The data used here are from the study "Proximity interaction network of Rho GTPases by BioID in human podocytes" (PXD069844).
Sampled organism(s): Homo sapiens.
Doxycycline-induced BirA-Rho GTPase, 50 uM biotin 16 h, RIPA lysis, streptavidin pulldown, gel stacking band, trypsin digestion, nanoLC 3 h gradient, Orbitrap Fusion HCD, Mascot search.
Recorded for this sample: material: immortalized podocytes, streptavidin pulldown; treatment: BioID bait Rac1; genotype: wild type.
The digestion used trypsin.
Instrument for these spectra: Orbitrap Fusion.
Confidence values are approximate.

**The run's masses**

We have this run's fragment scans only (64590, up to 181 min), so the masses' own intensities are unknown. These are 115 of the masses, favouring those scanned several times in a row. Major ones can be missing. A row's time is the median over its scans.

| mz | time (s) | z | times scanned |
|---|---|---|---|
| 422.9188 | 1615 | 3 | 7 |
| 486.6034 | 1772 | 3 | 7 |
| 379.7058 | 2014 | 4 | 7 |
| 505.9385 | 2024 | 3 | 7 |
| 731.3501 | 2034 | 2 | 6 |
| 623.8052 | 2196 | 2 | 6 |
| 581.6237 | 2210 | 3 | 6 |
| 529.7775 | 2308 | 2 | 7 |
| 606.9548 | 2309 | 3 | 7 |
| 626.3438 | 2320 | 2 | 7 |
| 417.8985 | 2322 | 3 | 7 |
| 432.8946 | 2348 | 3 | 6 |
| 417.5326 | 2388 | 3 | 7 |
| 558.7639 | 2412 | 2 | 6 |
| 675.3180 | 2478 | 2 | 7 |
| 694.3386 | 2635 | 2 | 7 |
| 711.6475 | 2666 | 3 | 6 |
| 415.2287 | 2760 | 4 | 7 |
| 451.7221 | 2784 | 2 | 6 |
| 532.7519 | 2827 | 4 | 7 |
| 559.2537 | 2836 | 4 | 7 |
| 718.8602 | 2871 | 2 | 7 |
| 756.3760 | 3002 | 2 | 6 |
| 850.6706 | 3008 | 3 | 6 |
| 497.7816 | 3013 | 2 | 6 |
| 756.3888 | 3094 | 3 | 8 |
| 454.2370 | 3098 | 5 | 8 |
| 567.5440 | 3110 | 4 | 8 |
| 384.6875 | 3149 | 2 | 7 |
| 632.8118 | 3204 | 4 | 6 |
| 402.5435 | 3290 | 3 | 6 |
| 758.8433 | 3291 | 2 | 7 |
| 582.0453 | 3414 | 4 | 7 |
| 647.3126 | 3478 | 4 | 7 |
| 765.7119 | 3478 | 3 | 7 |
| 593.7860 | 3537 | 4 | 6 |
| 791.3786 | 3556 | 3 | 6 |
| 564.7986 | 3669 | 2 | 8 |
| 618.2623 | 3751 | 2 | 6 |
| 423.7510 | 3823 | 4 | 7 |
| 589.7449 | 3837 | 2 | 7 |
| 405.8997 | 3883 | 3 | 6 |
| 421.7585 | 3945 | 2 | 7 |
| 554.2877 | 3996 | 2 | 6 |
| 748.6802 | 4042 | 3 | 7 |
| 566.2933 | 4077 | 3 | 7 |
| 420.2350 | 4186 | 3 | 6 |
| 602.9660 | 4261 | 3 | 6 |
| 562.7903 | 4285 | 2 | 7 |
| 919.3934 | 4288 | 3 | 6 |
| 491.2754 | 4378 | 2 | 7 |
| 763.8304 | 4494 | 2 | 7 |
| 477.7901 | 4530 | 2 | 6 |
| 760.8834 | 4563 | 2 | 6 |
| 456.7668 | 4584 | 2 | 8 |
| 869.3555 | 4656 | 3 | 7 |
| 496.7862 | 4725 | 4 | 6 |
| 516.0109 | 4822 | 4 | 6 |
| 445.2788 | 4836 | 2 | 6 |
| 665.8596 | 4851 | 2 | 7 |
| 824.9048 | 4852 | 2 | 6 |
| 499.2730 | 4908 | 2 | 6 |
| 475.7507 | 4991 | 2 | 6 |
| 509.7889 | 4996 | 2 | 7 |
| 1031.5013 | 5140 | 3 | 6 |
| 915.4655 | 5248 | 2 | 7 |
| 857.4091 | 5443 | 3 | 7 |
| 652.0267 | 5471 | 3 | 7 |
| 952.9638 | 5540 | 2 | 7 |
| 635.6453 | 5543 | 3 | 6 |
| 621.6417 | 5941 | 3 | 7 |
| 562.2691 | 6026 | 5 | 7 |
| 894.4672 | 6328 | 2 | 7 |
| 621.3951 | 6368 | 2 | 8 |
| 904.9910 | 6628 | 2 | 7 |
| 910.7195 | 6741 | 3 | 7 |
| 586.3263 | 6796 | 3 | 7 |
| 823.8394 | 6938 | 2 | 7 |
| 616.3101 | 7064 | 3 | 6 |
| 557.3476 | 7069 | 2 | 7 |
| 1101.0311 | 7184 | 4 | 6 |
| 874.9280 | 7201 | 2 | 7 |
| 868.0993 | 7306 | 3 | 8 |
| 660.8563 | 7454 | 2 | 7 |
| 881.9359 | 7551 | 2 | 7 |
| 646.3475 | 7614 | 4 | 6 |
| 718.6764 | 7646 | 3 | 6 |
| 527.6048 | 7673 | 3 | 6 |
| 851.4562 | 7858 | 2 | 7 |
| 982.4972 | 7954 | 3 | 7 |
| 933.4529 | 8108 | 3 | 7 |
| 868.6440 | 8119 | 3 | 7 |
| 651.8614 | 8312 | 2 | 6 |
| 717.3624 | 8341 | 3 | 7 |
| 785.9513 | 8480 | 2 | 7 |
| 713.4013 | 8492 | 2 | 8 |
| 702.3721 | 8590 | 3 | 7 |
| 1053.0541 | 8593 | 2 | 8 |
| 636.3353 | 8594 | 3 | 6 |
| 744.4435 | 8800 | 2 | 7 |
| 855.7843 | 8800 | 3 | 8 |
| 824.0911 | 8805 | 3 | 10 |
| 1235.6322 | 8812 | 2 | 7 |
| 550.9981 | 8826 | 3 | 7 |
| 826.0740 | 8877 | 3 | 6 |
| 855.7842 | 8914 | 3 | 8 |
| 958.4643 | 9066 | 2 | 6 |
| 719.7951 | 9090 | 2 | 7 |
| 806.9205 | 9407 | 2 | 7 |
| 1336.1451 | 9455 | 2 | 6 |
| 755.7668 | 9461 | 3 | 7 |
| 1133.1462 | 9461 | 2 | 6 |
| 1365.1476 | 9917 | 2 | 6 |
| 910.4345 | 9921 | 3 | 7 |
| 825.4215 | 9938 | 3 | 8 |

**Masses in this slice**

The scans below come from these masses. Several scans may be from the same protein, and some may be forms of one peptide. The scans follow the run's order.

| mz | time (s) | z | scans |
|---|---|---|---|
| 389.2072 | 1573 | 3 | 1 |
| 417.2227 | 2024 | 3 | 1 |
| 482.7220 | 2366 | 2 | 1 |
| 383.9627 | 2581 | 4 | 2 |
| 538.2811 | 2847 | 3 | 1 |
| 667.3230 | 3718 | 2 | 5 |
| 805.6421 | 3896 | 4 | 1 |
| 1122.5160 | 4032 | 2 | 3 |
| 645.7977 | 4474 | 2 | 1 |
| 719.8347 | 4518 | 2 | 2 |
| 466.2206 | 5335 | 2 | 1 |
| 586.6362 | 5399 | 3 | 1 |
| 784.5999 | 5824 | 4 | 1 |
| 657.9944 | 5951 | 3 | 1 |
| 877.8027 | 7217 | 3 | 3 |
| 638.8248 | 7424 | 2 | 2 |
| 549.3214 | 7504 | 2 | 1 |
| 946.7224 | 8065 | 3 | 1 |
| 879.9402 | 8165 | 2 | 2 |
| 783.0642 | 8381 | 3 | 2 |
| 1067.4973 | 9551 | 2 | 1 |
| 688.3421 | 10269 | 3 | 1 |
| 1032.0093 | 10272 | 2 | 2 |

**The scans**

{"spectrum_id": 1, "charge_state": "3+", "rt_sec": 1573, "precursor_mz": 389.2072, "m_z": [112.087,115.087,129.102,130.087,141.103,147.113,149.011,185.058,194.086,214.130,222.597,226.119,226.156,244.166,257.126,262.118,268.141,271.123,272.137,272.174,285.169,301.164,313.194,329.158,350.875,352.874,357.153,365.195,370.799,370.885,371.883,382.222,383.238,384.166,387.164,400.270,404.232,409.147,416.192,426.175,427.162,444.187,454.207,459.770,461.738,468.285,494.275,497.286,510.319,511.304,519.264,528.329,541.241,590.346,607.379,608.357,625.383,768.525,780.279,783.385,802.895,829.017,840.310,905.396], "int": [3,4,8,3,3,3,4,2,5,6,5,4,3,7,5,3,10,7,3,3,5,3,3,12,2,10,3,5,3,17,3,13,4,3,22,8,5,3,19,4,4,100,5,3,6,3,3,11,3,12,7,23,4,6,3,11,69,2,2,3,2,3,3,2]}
Ranked matches:
1) DDRGPPQRPK (confident, 99%)
Source protein: Eukaryotic translation initiation factor 4B (EIF4B, P23588)
Peak labels:
112.09 imm R-NH3
129.10 y1-H2O
130.09 y1-NH3
147.11 y1
194.09 b3++
214.13 internal RG
222.60 b4++
226.12 internal PQ
226.16 y2-H2O
244.17 y2
262.12 b5-H2O++
271.12 b5++
272.14 internal DR
285.17 internal QR
313.19 y5++
329.16 internal DRG
382.22 internal PQR
383.24 y3-NH3
387.16 b3
400.27 y3
416.19 a4
426.18 b4-H2O
427.16 b4-NH3
444.19 b4
459.77 y8-NH3++
468.29 y8++
510.32 y4-H2O
511.30 y4-NH3
528.33 y4
541.24 b5
608.36 y5-NH3
625.38 y5

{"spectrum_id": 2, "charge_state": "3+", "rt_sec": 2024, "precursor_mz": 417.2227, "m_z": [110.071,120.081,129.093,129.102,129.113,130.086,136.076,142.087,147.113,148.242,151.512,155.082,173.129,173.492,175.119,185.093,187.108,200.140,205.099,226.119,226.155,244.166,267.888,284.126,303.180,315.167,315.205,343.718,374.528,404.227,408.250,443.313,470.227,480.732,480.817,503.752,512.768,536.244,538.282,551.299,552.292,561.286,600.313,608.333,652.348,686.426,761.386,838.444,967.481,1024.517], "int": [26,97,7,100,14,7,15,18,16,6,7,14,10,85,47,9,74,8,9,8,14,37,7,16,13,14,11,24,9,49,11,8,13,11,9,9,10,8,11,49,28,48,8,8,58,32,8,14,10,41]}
Ranked matches:
1) KPGEK[Carboxymethyl]TFTQR (leaning, 70%)
2) something unlisted (doubtful, 30%)
Source protein: Non-POU domain-containing octamer-binding protein (NONO, Q15233), if the peptide is right
Peak labels:
120.08 imm F
129.11 imm R
175.12 y1
226.16 b2
284.13 internal PGE
303.18 y2
374.53 y9+++
404.23 y3
470.23 internal PGEK[Carboxymethyl]
503.75 y8-H2O++
512.77 y8++
538.28 b9++
551.30 y4
552.29 y9-H2O++
561.29 y9++
652.35 y5
838.44 y6
967.48 y7
1024.52 y8

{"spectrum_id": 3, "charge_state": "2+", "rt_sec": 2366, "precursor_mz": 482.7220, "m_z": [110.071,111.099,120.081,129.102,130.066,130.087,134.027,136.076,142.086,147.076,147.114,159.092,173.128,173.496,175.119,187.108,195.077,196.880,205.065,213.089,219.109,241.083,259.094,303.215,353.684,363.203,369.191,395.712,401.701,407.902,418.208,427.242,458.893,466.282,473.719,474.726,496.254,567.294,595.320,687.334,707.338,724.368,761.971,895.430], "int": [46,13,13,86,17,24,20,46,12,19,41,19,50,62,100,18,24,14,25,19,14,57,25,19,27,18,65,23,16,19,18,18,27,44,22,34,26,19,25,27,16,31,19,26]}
Ranked matches:
1) [Gln->pyro-Glu]-QEEEYKR (confident, 99%)
Source protein: Splicing factor, suppressor of white-apricot homolog (SFSWAP, Q12872)
Peak labels:
136.08 imm Y
175.12 y1
213.09 a2
241.08 b2
303.22 y2
353.68 y5-H2O++
418.21 y6-H2O++
466.28 y3
473.72 p-H2O++
595.32 y4
707.34 y5-NH3
724.37 y5

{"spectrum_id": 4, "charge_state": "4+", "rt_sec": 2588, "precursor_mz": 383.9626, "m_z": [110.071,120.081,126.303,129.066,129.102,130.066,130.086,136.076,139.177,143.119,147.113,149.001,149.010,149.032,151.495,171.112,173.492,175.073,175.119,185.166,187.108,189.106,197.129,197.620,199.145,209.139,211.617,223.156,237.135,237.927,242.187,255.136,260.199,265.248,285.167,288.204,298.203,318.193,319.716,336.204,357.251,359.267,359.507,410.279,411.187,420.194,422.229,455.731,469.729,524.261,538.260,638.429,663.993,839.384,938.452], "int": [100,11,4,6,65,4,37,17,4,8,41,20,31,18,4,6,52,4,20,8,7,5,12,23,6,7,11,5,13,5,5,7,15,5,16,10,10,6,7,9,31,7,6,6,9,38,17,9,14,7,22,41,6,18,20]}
Ranked matches:
1) RQHSSQDVHVVLK (confident, 99%)
Source protein: NSFL1 cofactor p47 (NSFL1C, Q9UNZ2)
Peak labels:
110.07 imm H
129.10 y1-H2O
130.09 y1-NH3
147.11 y1
175.07 internal SS
199.15 internal VV
209.14 internal VH-CO
211.62 b3++
237.14 internal VH
242.19 y2-H2O
255.14 b4++
260.20 y2
285.17 b2
298.20 y5++
336.20 internal VHV
359.27 y3
411.19 b7-H2O++
420.19 b7++
422.23 b3
469.73 b8++
538.26 b9++
839.38 b7
938.45 b8

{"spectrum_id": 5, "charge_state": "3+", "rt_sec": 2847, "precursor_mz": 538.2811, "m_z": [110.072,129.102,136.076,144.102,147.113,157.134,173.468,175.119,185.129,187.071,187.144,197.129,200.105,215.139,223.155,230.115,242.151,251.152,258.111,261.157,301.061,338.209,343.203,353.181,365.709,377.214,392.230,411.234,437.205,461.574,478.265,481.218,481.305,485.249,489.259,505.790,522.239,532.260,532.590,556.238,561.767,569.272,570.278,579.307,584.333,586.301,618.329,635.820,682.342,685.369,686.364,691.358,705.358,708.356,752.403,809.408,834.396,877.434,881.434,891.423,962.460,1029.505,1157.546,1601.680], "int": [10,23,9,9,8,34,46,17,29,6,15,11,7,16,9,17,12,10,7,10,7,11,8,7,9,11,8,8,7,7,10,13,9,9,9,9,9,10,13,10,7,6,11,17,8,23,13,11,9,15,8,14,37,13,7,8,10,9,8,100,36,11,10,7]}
Ranked matches:
1) LTQIQESQVTSHNK (confident, 99%)
Source protein: RNA polymerase-associated protein RTF1 homolog (RTF1, Q92541)
Peak labels:
110.07 imm H
129.10 y1-H2O
147.11 y1
187.14 a2
197.13 b2-H2O
215.14 b2
261.16 y2
343.20 b3
485.25 y4
569.27 y5-NH3
570.28 y10-H2O++
584.33 b5
586.30 y5
635.82 y11++
685.37 y6
1029.51 y9
1157.55 y10
Probable second peptide in the scan: HIHITQATETTTTR [z=3] - y1 175.12, b2 251.15, y3 377.21, y4 478.27, y6 708.36, y7 809.41

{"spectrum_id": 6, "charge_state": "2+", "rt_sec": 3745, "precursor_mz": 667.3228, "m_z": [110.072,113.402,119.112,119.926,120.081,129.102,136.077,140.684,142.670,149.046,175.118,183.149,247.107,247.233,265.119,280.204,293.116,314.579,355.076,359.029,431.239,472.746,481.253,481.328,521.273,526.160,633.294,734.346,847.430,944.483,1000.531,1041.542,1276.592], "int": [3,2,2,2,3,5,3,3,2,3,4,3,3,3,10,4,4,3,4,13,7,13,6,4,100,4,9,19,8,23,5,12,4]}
Ranked matches:
1) EYPPITSDQQR (confident, 99%)
Source protein: Occludin (OCLN, Q16625)
Peak labels:
136.08 imm Y
175.12 y1
265.12 a2
293.12 b2
431.24 y3
472.75 y8++
521.27 y9++
633.29 y5
734.35 y6
847.43 y7
944.48 y8
1041.54 y9

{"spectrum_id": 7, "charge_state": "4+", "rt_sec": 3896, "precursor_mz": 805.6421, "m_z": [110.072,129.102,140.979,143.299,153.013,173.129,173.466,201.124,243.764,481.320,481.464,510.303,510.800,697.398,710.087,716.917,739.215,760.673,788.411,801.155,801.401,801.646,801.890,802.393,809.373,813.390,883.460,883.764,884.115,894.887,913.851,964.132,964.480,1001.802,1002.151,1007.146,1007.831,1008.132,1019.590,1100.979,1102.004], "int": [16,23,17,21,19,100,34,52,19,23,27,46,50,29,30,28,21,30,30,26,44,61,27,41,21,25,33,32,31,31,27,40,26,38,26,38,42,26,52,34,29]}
Ranked matches:
1) SLENETLNKEEDC[Carboxymethyl]HSPTSKPPKPDQPLK (tentative, 60%)
2) something unlisted (tentative, 40%)
Source protein: Eukaryotic translation initiation factor 4B (EIF4B, P23588), if the peptide is right
Peak labels:
110.07 imm H
129.10 y1-H2O
173.13 a2
201.12 b2
510.30 y9++
510.80 y9++ 13C
697.40 y6
716.92 y13++
801.16 p-H2O++++
801.40 p-NH3++++
801.65 p-NH3++++ 13C
801.89 p-NH3++++ 13C2
964.13 y25+++
1007.15 y26+++
1019.59 y9
1100.98 b19++

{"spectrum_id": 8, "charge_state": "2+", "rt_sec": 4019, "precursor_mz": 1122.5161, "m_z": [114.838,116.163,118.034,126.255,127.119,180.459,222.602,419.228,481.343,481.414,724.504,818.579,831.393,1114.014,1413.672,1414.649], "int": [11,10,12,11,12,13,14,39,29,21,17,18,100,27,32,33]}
Ranked matches: no confident match

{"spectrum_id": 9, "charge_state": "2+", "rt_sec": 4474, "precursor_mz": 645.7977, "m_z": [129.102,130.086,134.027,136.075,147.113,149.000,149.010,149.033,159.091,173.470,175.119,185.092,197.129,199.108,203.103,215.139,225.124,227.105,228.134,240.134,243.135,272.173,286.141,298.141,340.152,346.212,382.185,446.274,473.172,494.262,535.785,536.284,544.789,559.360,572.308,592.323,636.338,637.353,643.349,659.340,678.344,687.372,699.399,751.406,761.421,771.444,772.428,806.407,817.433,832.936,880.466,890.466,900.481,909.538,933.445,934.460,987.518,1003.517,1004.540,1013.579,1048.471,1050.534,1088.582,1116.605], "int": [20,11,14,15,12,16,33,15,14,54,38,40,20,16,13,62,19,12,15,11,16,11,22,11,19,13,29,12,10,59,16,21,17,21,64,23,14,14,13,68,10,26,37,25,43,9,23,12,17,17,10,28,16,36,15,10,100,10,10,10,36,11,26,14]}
Ranked matches:
1) EIDC[Carboxymethyl]LSPEAQK (confident, 99%)
Source protein: Leucine-rich repeat flightless-interacting protein 1 (LRRFIP1, Q32MZ4)
Peak labels:
129.10 y1-H2O
130.09 y1-NH3
147.11 y1
215.14 a2
225.12 b2-H2O
243.14 b2
298.14 internal PEA
340.15 b3-H2O
346.21 y3
572.31 y5
659.34 y6
772.43 y7
933.45 y8
1048.47 y9

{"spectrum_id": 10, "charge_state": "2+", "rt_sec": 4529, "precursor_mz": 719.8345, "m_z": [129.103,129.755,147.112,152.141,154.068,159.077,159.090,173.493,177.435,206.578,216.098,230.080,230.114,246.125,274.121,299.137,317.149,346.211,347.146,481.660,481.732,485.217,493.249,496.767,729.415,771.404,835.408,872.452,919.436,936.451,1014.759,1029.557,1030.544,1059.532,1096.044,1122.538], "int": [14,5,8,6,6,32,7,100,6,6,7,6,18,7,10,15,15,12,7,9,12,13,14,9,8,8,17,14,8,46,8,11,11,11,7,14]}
Ranked matches:
1) TGASWTDNIM[Oxidation]AQK (confident, 99%)
Source protein: Arpin (ARPIN, Q7Z6K5)
Peak labels:
129.10 y1-H2O
147.11 y1
159.08 b2
159.09 imm W
216.10 internal GAS
230.08 internal DN
230.11 b3
246.13 internal SW-CO
274.12 internal SW
299.14 b4-H2O
317.15 b4
346.21 y3
485.22 b5-H2O
493.25 y4
771.40 y7-CH4SO
835.41 y7
872.45 y8-CH4SO
919.44 y8-NH3
936.45 y8
1122.54 y9

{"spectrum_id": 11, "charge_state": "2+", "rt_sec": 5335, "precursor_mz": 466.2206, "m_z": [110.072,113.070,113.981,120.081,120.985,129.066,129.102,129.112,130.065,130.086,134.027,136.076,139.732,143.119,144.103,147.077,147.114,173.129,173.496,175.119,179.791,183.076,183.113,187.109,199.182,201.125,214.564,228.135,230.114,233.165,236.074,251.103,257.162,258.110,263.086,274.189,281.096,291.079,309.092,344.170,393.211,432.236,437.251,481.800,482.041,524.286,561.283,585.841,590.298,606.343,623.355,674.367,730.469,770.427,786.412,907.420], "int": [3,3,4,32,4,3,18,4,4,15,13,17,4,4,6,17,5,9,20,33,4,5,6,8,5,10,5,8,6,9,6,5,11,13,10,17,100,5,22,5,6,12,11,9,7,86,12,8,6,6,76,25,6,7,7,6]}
Ranked matches:
1) C[Carboxymethyl]FVSYVR (confident, 99%)
Source protein: Probable ATP-dependent RNA helicase DDX10 (DDX10, Q13206)
Peak labels:
120.08 imm F
134.03 a1
136.08 imm Y
175.12 y1
187.11 internal VS
251.10 internal SY
257.16 y2-NH3
274.19 y2
281.10 a2
291.08 b2-H2O
309.09 b2
437.25 y3
524.29 y4
623.36 y5
770.43 y6

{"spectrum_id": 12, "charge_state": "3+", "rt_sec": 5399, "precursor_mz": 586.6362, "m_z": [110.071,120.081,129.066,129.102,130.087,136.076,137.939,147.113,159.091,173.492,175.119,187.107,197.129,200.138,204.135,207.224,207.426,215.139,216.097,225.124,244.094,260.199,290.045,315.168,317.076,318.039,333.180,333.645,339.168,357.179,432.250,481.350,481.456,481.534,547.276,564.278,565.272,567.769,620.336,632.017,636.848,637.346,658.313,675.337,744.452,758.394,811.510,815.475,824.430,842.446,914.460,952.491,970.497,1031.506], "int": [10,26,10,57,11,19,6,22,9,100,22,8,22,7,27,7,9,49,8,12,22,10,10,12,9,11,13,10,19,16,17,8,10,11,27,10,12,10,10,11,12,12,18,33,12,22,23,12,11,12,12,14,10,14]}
Ranked matches:
1) ELNELKDQIQDVEGK (confident, 99%)
Source protein: Leucine-rich repeat flightless-interacting protein 1 (LRRFIP1, Q32MZ4)
Peak labels:
129.10 y1-H2O
130.09 y1-NH3
147.11 y1
187.11 y2-NH3
204.14 y2
215.14 a2
225.12 b2-H2O
315.17 y3-H2O
333.18 y3
339.17 b3-H2O
357.18 b3
432.25 y4
547.28 y5
636.85 y11++
637.35 y11++ 13C
658.31 y6-NH3
675.34 y6
758.39 y13++
824.43 b7-H2O
842.45 b7
952.49 b8-H2O
970.50 b8
1031.51 y9

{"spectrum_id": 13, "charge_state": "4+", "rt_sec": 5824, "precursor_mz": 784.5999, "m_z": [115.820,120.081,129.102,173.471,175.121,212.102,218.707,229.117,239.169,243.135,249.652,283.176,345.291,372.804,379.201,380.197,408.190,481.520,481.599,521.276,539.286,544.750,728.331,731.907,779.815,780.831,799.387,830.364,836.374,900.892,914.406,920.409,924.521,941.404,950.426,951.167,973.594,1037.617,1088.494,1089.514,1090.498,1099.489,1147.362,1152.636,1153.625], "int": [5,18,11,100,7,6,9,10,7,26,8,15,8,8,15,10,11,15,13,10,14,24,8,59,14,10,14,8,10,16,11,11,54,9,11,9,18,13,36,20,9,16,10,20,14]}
Ranked matches:
1) EQHTEDTVKDC[Carboxymethyl]VDIEVFPAGENTEDQK picked at isotope +1 (tentative, 60%)
2) something unlisted (tentative, 40%)
Source protein: Leucine-rich repeat flightless-interacting protein 1 (LRRFIP1, Q32MZ4), if the peptide is right
Peak labels:
120.08 imm F
129.10 y1-H2O
544.75 y10++
779.82 b13++
836.37 b14++
900.89 b15++
920.41 y8
941.40 b16-H2O++
950.43 b16++
1088.49 y10
1099.49 b19-NH3++

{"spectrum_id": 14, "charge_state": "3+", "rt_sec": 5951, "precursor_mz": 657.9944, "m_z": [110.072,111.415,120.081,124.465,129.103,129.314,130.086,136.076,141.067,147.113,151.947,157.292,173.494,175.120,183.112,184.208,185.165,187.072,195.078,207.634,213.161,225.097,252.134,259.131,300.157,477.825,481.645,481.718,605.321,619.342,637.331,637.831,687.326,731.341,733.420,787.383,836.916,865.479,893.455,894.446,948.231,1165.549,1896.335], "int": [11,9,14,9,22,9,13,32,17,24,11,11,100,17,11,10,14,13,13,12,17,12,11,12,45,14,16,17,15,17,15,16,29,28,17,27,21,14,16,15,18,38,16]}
Ranked matches:
1) ADLVISHAGAGSC[Carboxymethyl]LETLEK (fairly confident, 90%)
Source protein: UDP-N-acetylglucosamine transferase subunit ALG13 (ALG13, Q9NP73)
Peak labels:
110.07 imm H
129.10 y1-H2O
130.09 y1-NH3
147.11 y1
187.07 b2
259.13 y2-NH3
300.16 b3
687.33 y13++
787.38 y15++
836.92 y16++
893.46 y17++
1165.55 y11

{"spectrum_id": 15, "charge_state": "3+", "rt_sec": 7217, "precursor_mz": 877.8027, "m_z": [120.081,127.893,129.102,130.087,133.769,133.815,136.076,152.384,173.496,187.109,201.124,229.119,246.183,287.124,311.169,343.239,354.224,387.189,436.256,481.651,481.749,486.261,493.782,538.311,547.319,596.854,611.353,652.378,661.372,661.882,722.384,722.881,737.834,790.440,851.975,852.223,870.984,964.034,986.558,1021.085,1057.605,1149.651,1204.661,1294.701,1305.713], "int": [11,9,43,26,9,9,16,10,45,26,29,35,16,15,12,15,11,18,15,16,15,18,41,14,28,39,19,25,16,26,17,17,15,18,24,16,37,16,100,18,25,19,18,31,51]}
Ranked matches: unidentified

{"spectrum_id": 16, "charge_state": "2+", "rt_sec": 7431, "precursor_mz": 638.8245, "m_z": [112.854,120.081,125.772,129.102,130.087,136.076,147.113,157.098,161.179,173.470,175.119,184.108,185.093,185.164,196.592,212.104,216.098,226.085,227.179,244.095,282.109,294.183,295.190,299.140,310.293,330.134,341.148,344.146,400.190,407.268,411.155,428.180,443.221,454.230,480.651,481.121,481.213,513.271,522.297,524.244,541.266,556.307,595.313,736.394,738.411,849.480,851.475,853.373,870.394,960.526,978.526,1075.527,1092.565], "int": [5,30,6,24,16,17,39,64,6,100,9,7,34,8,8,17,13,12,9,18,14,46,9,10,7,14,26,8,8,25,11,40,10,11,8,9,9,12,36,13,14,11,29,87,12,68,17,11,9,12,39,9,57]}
Ranked matches:
1) SPNELVDDLFK (confident, 99%)
Source protein: NSFL1 cofactor p47 (NSFL1C, Q9UNZ2)
Peak labels:
120.08 imm F
129.10 y1-H2O
130.09 y1-NH3
147.11 y1
157.10 a2
184.11 internal PN-CO
185.09 b2
212.10 internal PN
216.10 internal NE-CO
226.09 internal NE-H2O
244.10 internal NE
282.11 b3-NH3
294.18 y2
299.14 b3
330.13 internal VDD
341.15 internal PNE
344.15 internal DDL
407.27 y3
411.16 b4-NH3
428.18 b4
454.23 internal PNEL
513.27 a5
522.30 y4
524.24 b5-NH3
541.27 b5
595.31 y10++
736.39 y6
849.48 y7
853.37 b8-NH3
870.39 b8
978.53 y8
1075.53 y9-NH3
1092.57 y9

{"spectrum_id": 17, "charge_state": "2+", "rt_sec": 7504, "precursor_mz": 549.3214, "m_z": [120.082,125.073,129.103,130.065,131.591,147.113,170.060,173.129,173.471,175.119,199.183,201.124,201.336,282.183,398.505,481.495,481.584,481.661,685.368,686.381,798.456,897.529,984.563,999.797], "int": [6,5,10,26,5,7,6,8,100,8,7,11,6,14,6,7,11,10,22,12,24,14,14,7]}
Ranked matches:
1) ISVLYSFLR (confident, 99%)
Source protein: Probable ATP-dependent RNA helicase DDX10 (DDX10, Q13206)
Peak labels:
120.08 imm F
173.13 a2
175.12 y1
201.12 b2
282.18 b3-H2O
685.37 y5
798.46 y6
897.53 y7
984.56 y8

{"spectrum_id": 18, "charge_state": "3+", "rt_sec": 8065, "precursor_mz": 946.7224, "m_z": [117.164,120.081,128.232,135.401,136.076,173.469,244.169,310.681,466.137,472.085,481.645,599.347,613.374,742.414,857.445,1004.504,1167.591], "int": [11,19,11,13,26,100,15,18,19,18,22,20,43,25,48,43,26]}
Ranked matches:
1) YNDDSDDSYFTSSSSYFDEPVELR (tentative, 60%)
2) something unlisted (tentative, 40%)
Source protein: ADP-ribosylation factor GTPase-activating protein 3 (ARFGAP3, Q9NP61), if the peptide is right
Peak labels:
120.08 imm F
136.08 imm Y
613.37 y5
742.41 y6
857.45 y7
1004.50 y8
1167.59 y9

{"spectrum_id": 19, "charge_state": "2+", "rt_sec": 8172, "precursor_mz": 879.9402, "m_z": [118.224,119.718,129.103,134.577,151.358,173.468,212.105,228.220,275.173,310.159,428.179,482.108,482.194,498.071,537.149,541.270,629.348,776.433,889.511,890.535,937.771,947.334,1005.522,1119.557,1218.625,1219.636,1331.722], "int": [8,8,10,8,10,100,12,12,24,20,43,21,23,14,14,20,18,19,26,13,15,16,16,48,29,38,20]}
Ranked matches:
1) SPNELVDDLFK[Biotin]GAK (tentative, 40%)
2) something unlisted (tentative, 60%)
Source protein: NSFL1 cofactor p47 (NSFL1C, Q9UNZ2), if the peptide is right
Peak labels:
129.10 y1-H2O
275.17 y3
428.18 b4
541.27 b5
629.35 y4
889.51 y6
1119.56 y8
1218.63 y9
1219.64 y9 13C
1331.72 y10

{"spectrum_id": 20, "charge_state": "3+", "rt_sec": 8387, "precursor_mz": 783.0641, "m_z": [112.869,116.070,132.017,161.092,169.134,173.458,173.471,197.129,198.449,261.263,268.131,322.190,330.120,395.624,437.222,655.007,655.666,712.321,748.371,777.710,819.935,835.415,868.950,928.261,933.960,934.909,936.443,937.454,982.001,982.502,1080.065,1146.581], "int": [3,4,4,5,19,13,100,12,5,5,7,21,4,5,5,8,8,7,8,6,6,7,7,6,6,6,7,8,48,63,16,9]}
Ranked matches:
1) STPVPEVVQELPLTSPVDDFR with a sodium ion in place of a proton (+21.982 Da) (unlocalised) (tentative, 40%)
2) something unlisted (tentative, 60%)
Source protein: Occludin (OCLN, Q16625), if the peptide is right
Peak labels:
161.09 a2
268.13 b3-H2O
322.19 y2
437.22 y3
748.37 y6
835.42 y7
868.95 y15++
936.44 y8
937.45 y8 13C
982.00 y17++
982.50 y17++ 13C
1080.07 y19++
1146.58 y10

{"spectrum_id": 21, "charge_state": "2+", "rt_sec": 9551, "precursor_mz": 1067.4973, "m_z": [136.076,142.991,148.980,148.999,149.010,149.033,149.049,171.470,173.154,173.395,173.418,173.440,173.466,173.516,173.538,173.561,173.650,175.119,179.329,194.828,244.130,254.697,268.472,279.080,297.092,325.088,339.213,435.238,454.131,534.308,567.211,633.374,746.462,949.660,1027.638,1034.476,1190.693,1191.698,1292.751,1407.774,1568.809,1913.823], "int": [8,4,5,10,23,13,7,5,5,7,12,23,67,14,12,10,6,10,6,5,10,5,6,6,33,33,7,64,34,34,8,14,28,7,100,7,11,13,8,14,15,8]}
Ranked matches:
1) C[Carboxymethyl]YELC[Carboxymethyl]DTYPALLVVPYR (confident, 99%)
Source protein: Myotubularin (MTM1, Q13496)
Peak labels:
136.08 imm Y
175.12 y1
297.09 a2
325.09 b2
435.24 y3
454.13 b3
534.31 y4
567.21 b4
633.37 y5
746.46 y6
1027.64 y9
1190.69 y10
1191.70 y10 13C

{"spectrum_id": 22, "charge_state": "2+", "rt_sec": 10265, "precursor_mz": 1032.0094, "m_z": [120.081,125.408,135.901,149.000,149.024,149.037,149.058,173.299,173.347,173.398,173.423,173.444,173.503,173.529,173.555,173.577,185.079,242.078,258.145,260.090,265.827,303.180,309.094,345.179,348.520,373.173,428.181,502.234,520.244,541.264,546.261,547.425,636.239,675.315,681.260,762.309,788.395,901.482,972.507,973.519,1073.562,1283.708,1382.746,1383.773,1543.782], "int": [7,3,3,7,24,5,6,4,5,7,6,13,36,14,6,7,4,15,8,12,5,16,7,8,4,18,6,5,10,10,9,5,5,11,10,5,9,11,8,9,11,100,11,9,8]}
Ranked matches:
1) DSGLFC[Carboxymethyl]VPLTALLEQDQR (confident, 99%)
Source protein: Rho GTPase-activating protein 18 (ARHGAP18, Q8N392)
Peak labels:
120.08 imm F
242.08 b3-H2O
258.15 internal SGL
260.09 b3
303.18 y2
309.09 internal FC[Carboxymethyl]
345.18 a4
373.17 b4
502.23 b5-H2O
520.24 b5
546.26 y4
675.32 y5
681.26 b6
762.31 b7-H2O
788.40 y6
901.48 y7
972.51 y8
973.52 y8 13C
1073.56 y9
1283.71 y11
1543.78 y13

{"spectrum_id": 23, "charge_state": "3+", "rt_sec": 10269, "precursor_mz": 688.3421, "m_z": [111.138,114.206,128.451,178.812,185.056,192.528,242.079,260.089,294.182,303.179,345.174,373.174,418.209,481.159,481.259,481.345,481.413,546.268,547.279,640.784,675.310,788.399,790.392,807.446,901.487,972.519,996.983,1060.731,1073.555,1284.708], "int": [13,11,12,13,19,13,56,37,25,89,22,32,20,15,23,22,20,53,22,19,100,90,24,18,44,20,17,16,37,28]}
Same neutral mass as scan 22, in a different charge state and at about the same time. Recurring here: that scan's b4, y2, y4, y5, y6, y7, y8 and y9.
Ranked matches:
1) DSGLFC[Carboxymethyl]VPLTALLEQDQR (confident, 99%)
Source protein: Rho GTPase-activating protein 18 (ARHGAP18, Q8N392)
Peak labels:
185.06 b2-H2O
242.08 b3-H2O
260.09 b3
303.18 y2
373.17 b4
418.21 y3
546.27 y4
675.31 y5
788.40 y6
901.49 y7
972.52 y8
1073.56 y9

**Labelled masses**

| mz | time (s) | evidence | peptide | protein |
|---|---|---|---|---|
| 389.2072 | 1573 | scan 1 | DDRGPPQRPK | EIF4B |
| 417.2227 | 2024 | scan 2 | KPGEK[Carboxymethyl]TFTQR (uncertain) | NONO, if the peptide is right |
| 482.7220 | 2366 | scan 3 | [Gln->pyro-Glu]-QEEEYKR | SFSWAP |
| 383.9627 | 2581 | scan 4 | RQHSSQDVHVVLK | NSFL1C |
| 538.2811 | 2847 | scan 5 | LTQIQESQVTSHNK | RTF1 |
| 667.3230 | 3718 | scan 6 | EYPPITSDQQR | OCLN |
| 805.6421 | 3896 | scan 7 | SLENETLNKEEDC[Carboxymethyl]HSPTSKPPKPDQPLK (uncertain) | EIF4B, if the peptide is right |
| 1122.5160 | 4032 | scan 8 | unlabelled | - |
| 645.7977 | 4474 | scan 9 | EIDC[Carboxymethyl]LSPEAQK | LRRFIP1 |
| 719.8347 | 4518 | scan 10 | TGASWTDNIM[Oxidation]AQK | ARPIN |
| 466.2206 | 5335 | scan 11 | C[Carboxymethyl]FVSYVR | DDX10 |
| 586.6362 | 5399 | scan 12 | ELNELKDQIQDVEGK | LRRFIP1 |
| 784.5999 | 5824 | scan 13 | EQHTEDTVKDC[Carboxymethyl]VDIEVFPAGENTEDQK picked at isotope +1 (uncertain) | LRRFIP1, if the peptide is right |
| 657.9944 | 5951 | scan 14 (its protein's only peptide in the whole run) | ADLVISHAGAGSC[Carboxymethyl]LETLEK | ALG13 (rests on one peptide) |
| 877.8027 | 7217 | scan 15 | unlabelled | - |
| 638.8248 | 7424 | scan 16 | SPNELVDDLFK | NSFL1C |
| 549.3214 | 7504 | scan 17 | ISVLYSFLR | DDX10 |
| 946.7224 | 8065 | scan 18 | YNDDSDDSYFTSSSSYFDEPVELR (uncertain) | ARFGAP3, if the peptide is right |
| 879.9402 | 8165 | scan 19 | SPNELVDDLFK[Biotin]GAK (only a guess) | NSFL1C, if the peptide is right |
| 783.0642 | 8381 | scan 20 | STPVPEVVQELPLTSPVDDFR with a sodium ion in place of a proton (+21.982 Da); the site is not settled (only a guess) | OCLN, if the peptide is right |
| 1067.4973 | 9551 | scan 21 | C[Carboxymethyl]YELC[Carboxymethyl]DTYPALLVVPYR | MTM1 |
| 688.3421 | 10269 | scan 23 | DSGLFC[Carboxymethyl]VPLTALLEQDQR | ARHGAP18 |
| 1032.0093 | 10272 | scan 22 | DSGLFC[Carboxymethyl]VPLTALLEQDQR | ARHGAP18 |

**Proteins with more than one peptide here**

- Scans 4 and 16: 2 peptides of NSFL1 cofactor p47 (NSFL1C, Q9UNZ2). These scans cover residues 114-124 and 173-185 of its 370 residues. Scan 19 may belong here too.
- Scans 9 and 12: 2 peptides of Leucine-rich repeat flightless-interacting protein 1 (LRRFIP1, Q32MZ4). These scans cover residues 11-21 and 138-152 of its 808 residues. Scan 13 may belong here too.
- Scans 11 and 17: 2 peptides of Probable ATP-dependent RNA helicase DDX10 (DDX10, Q13206). These scans cover residues 301-309 and 471-477 of its 875 residues.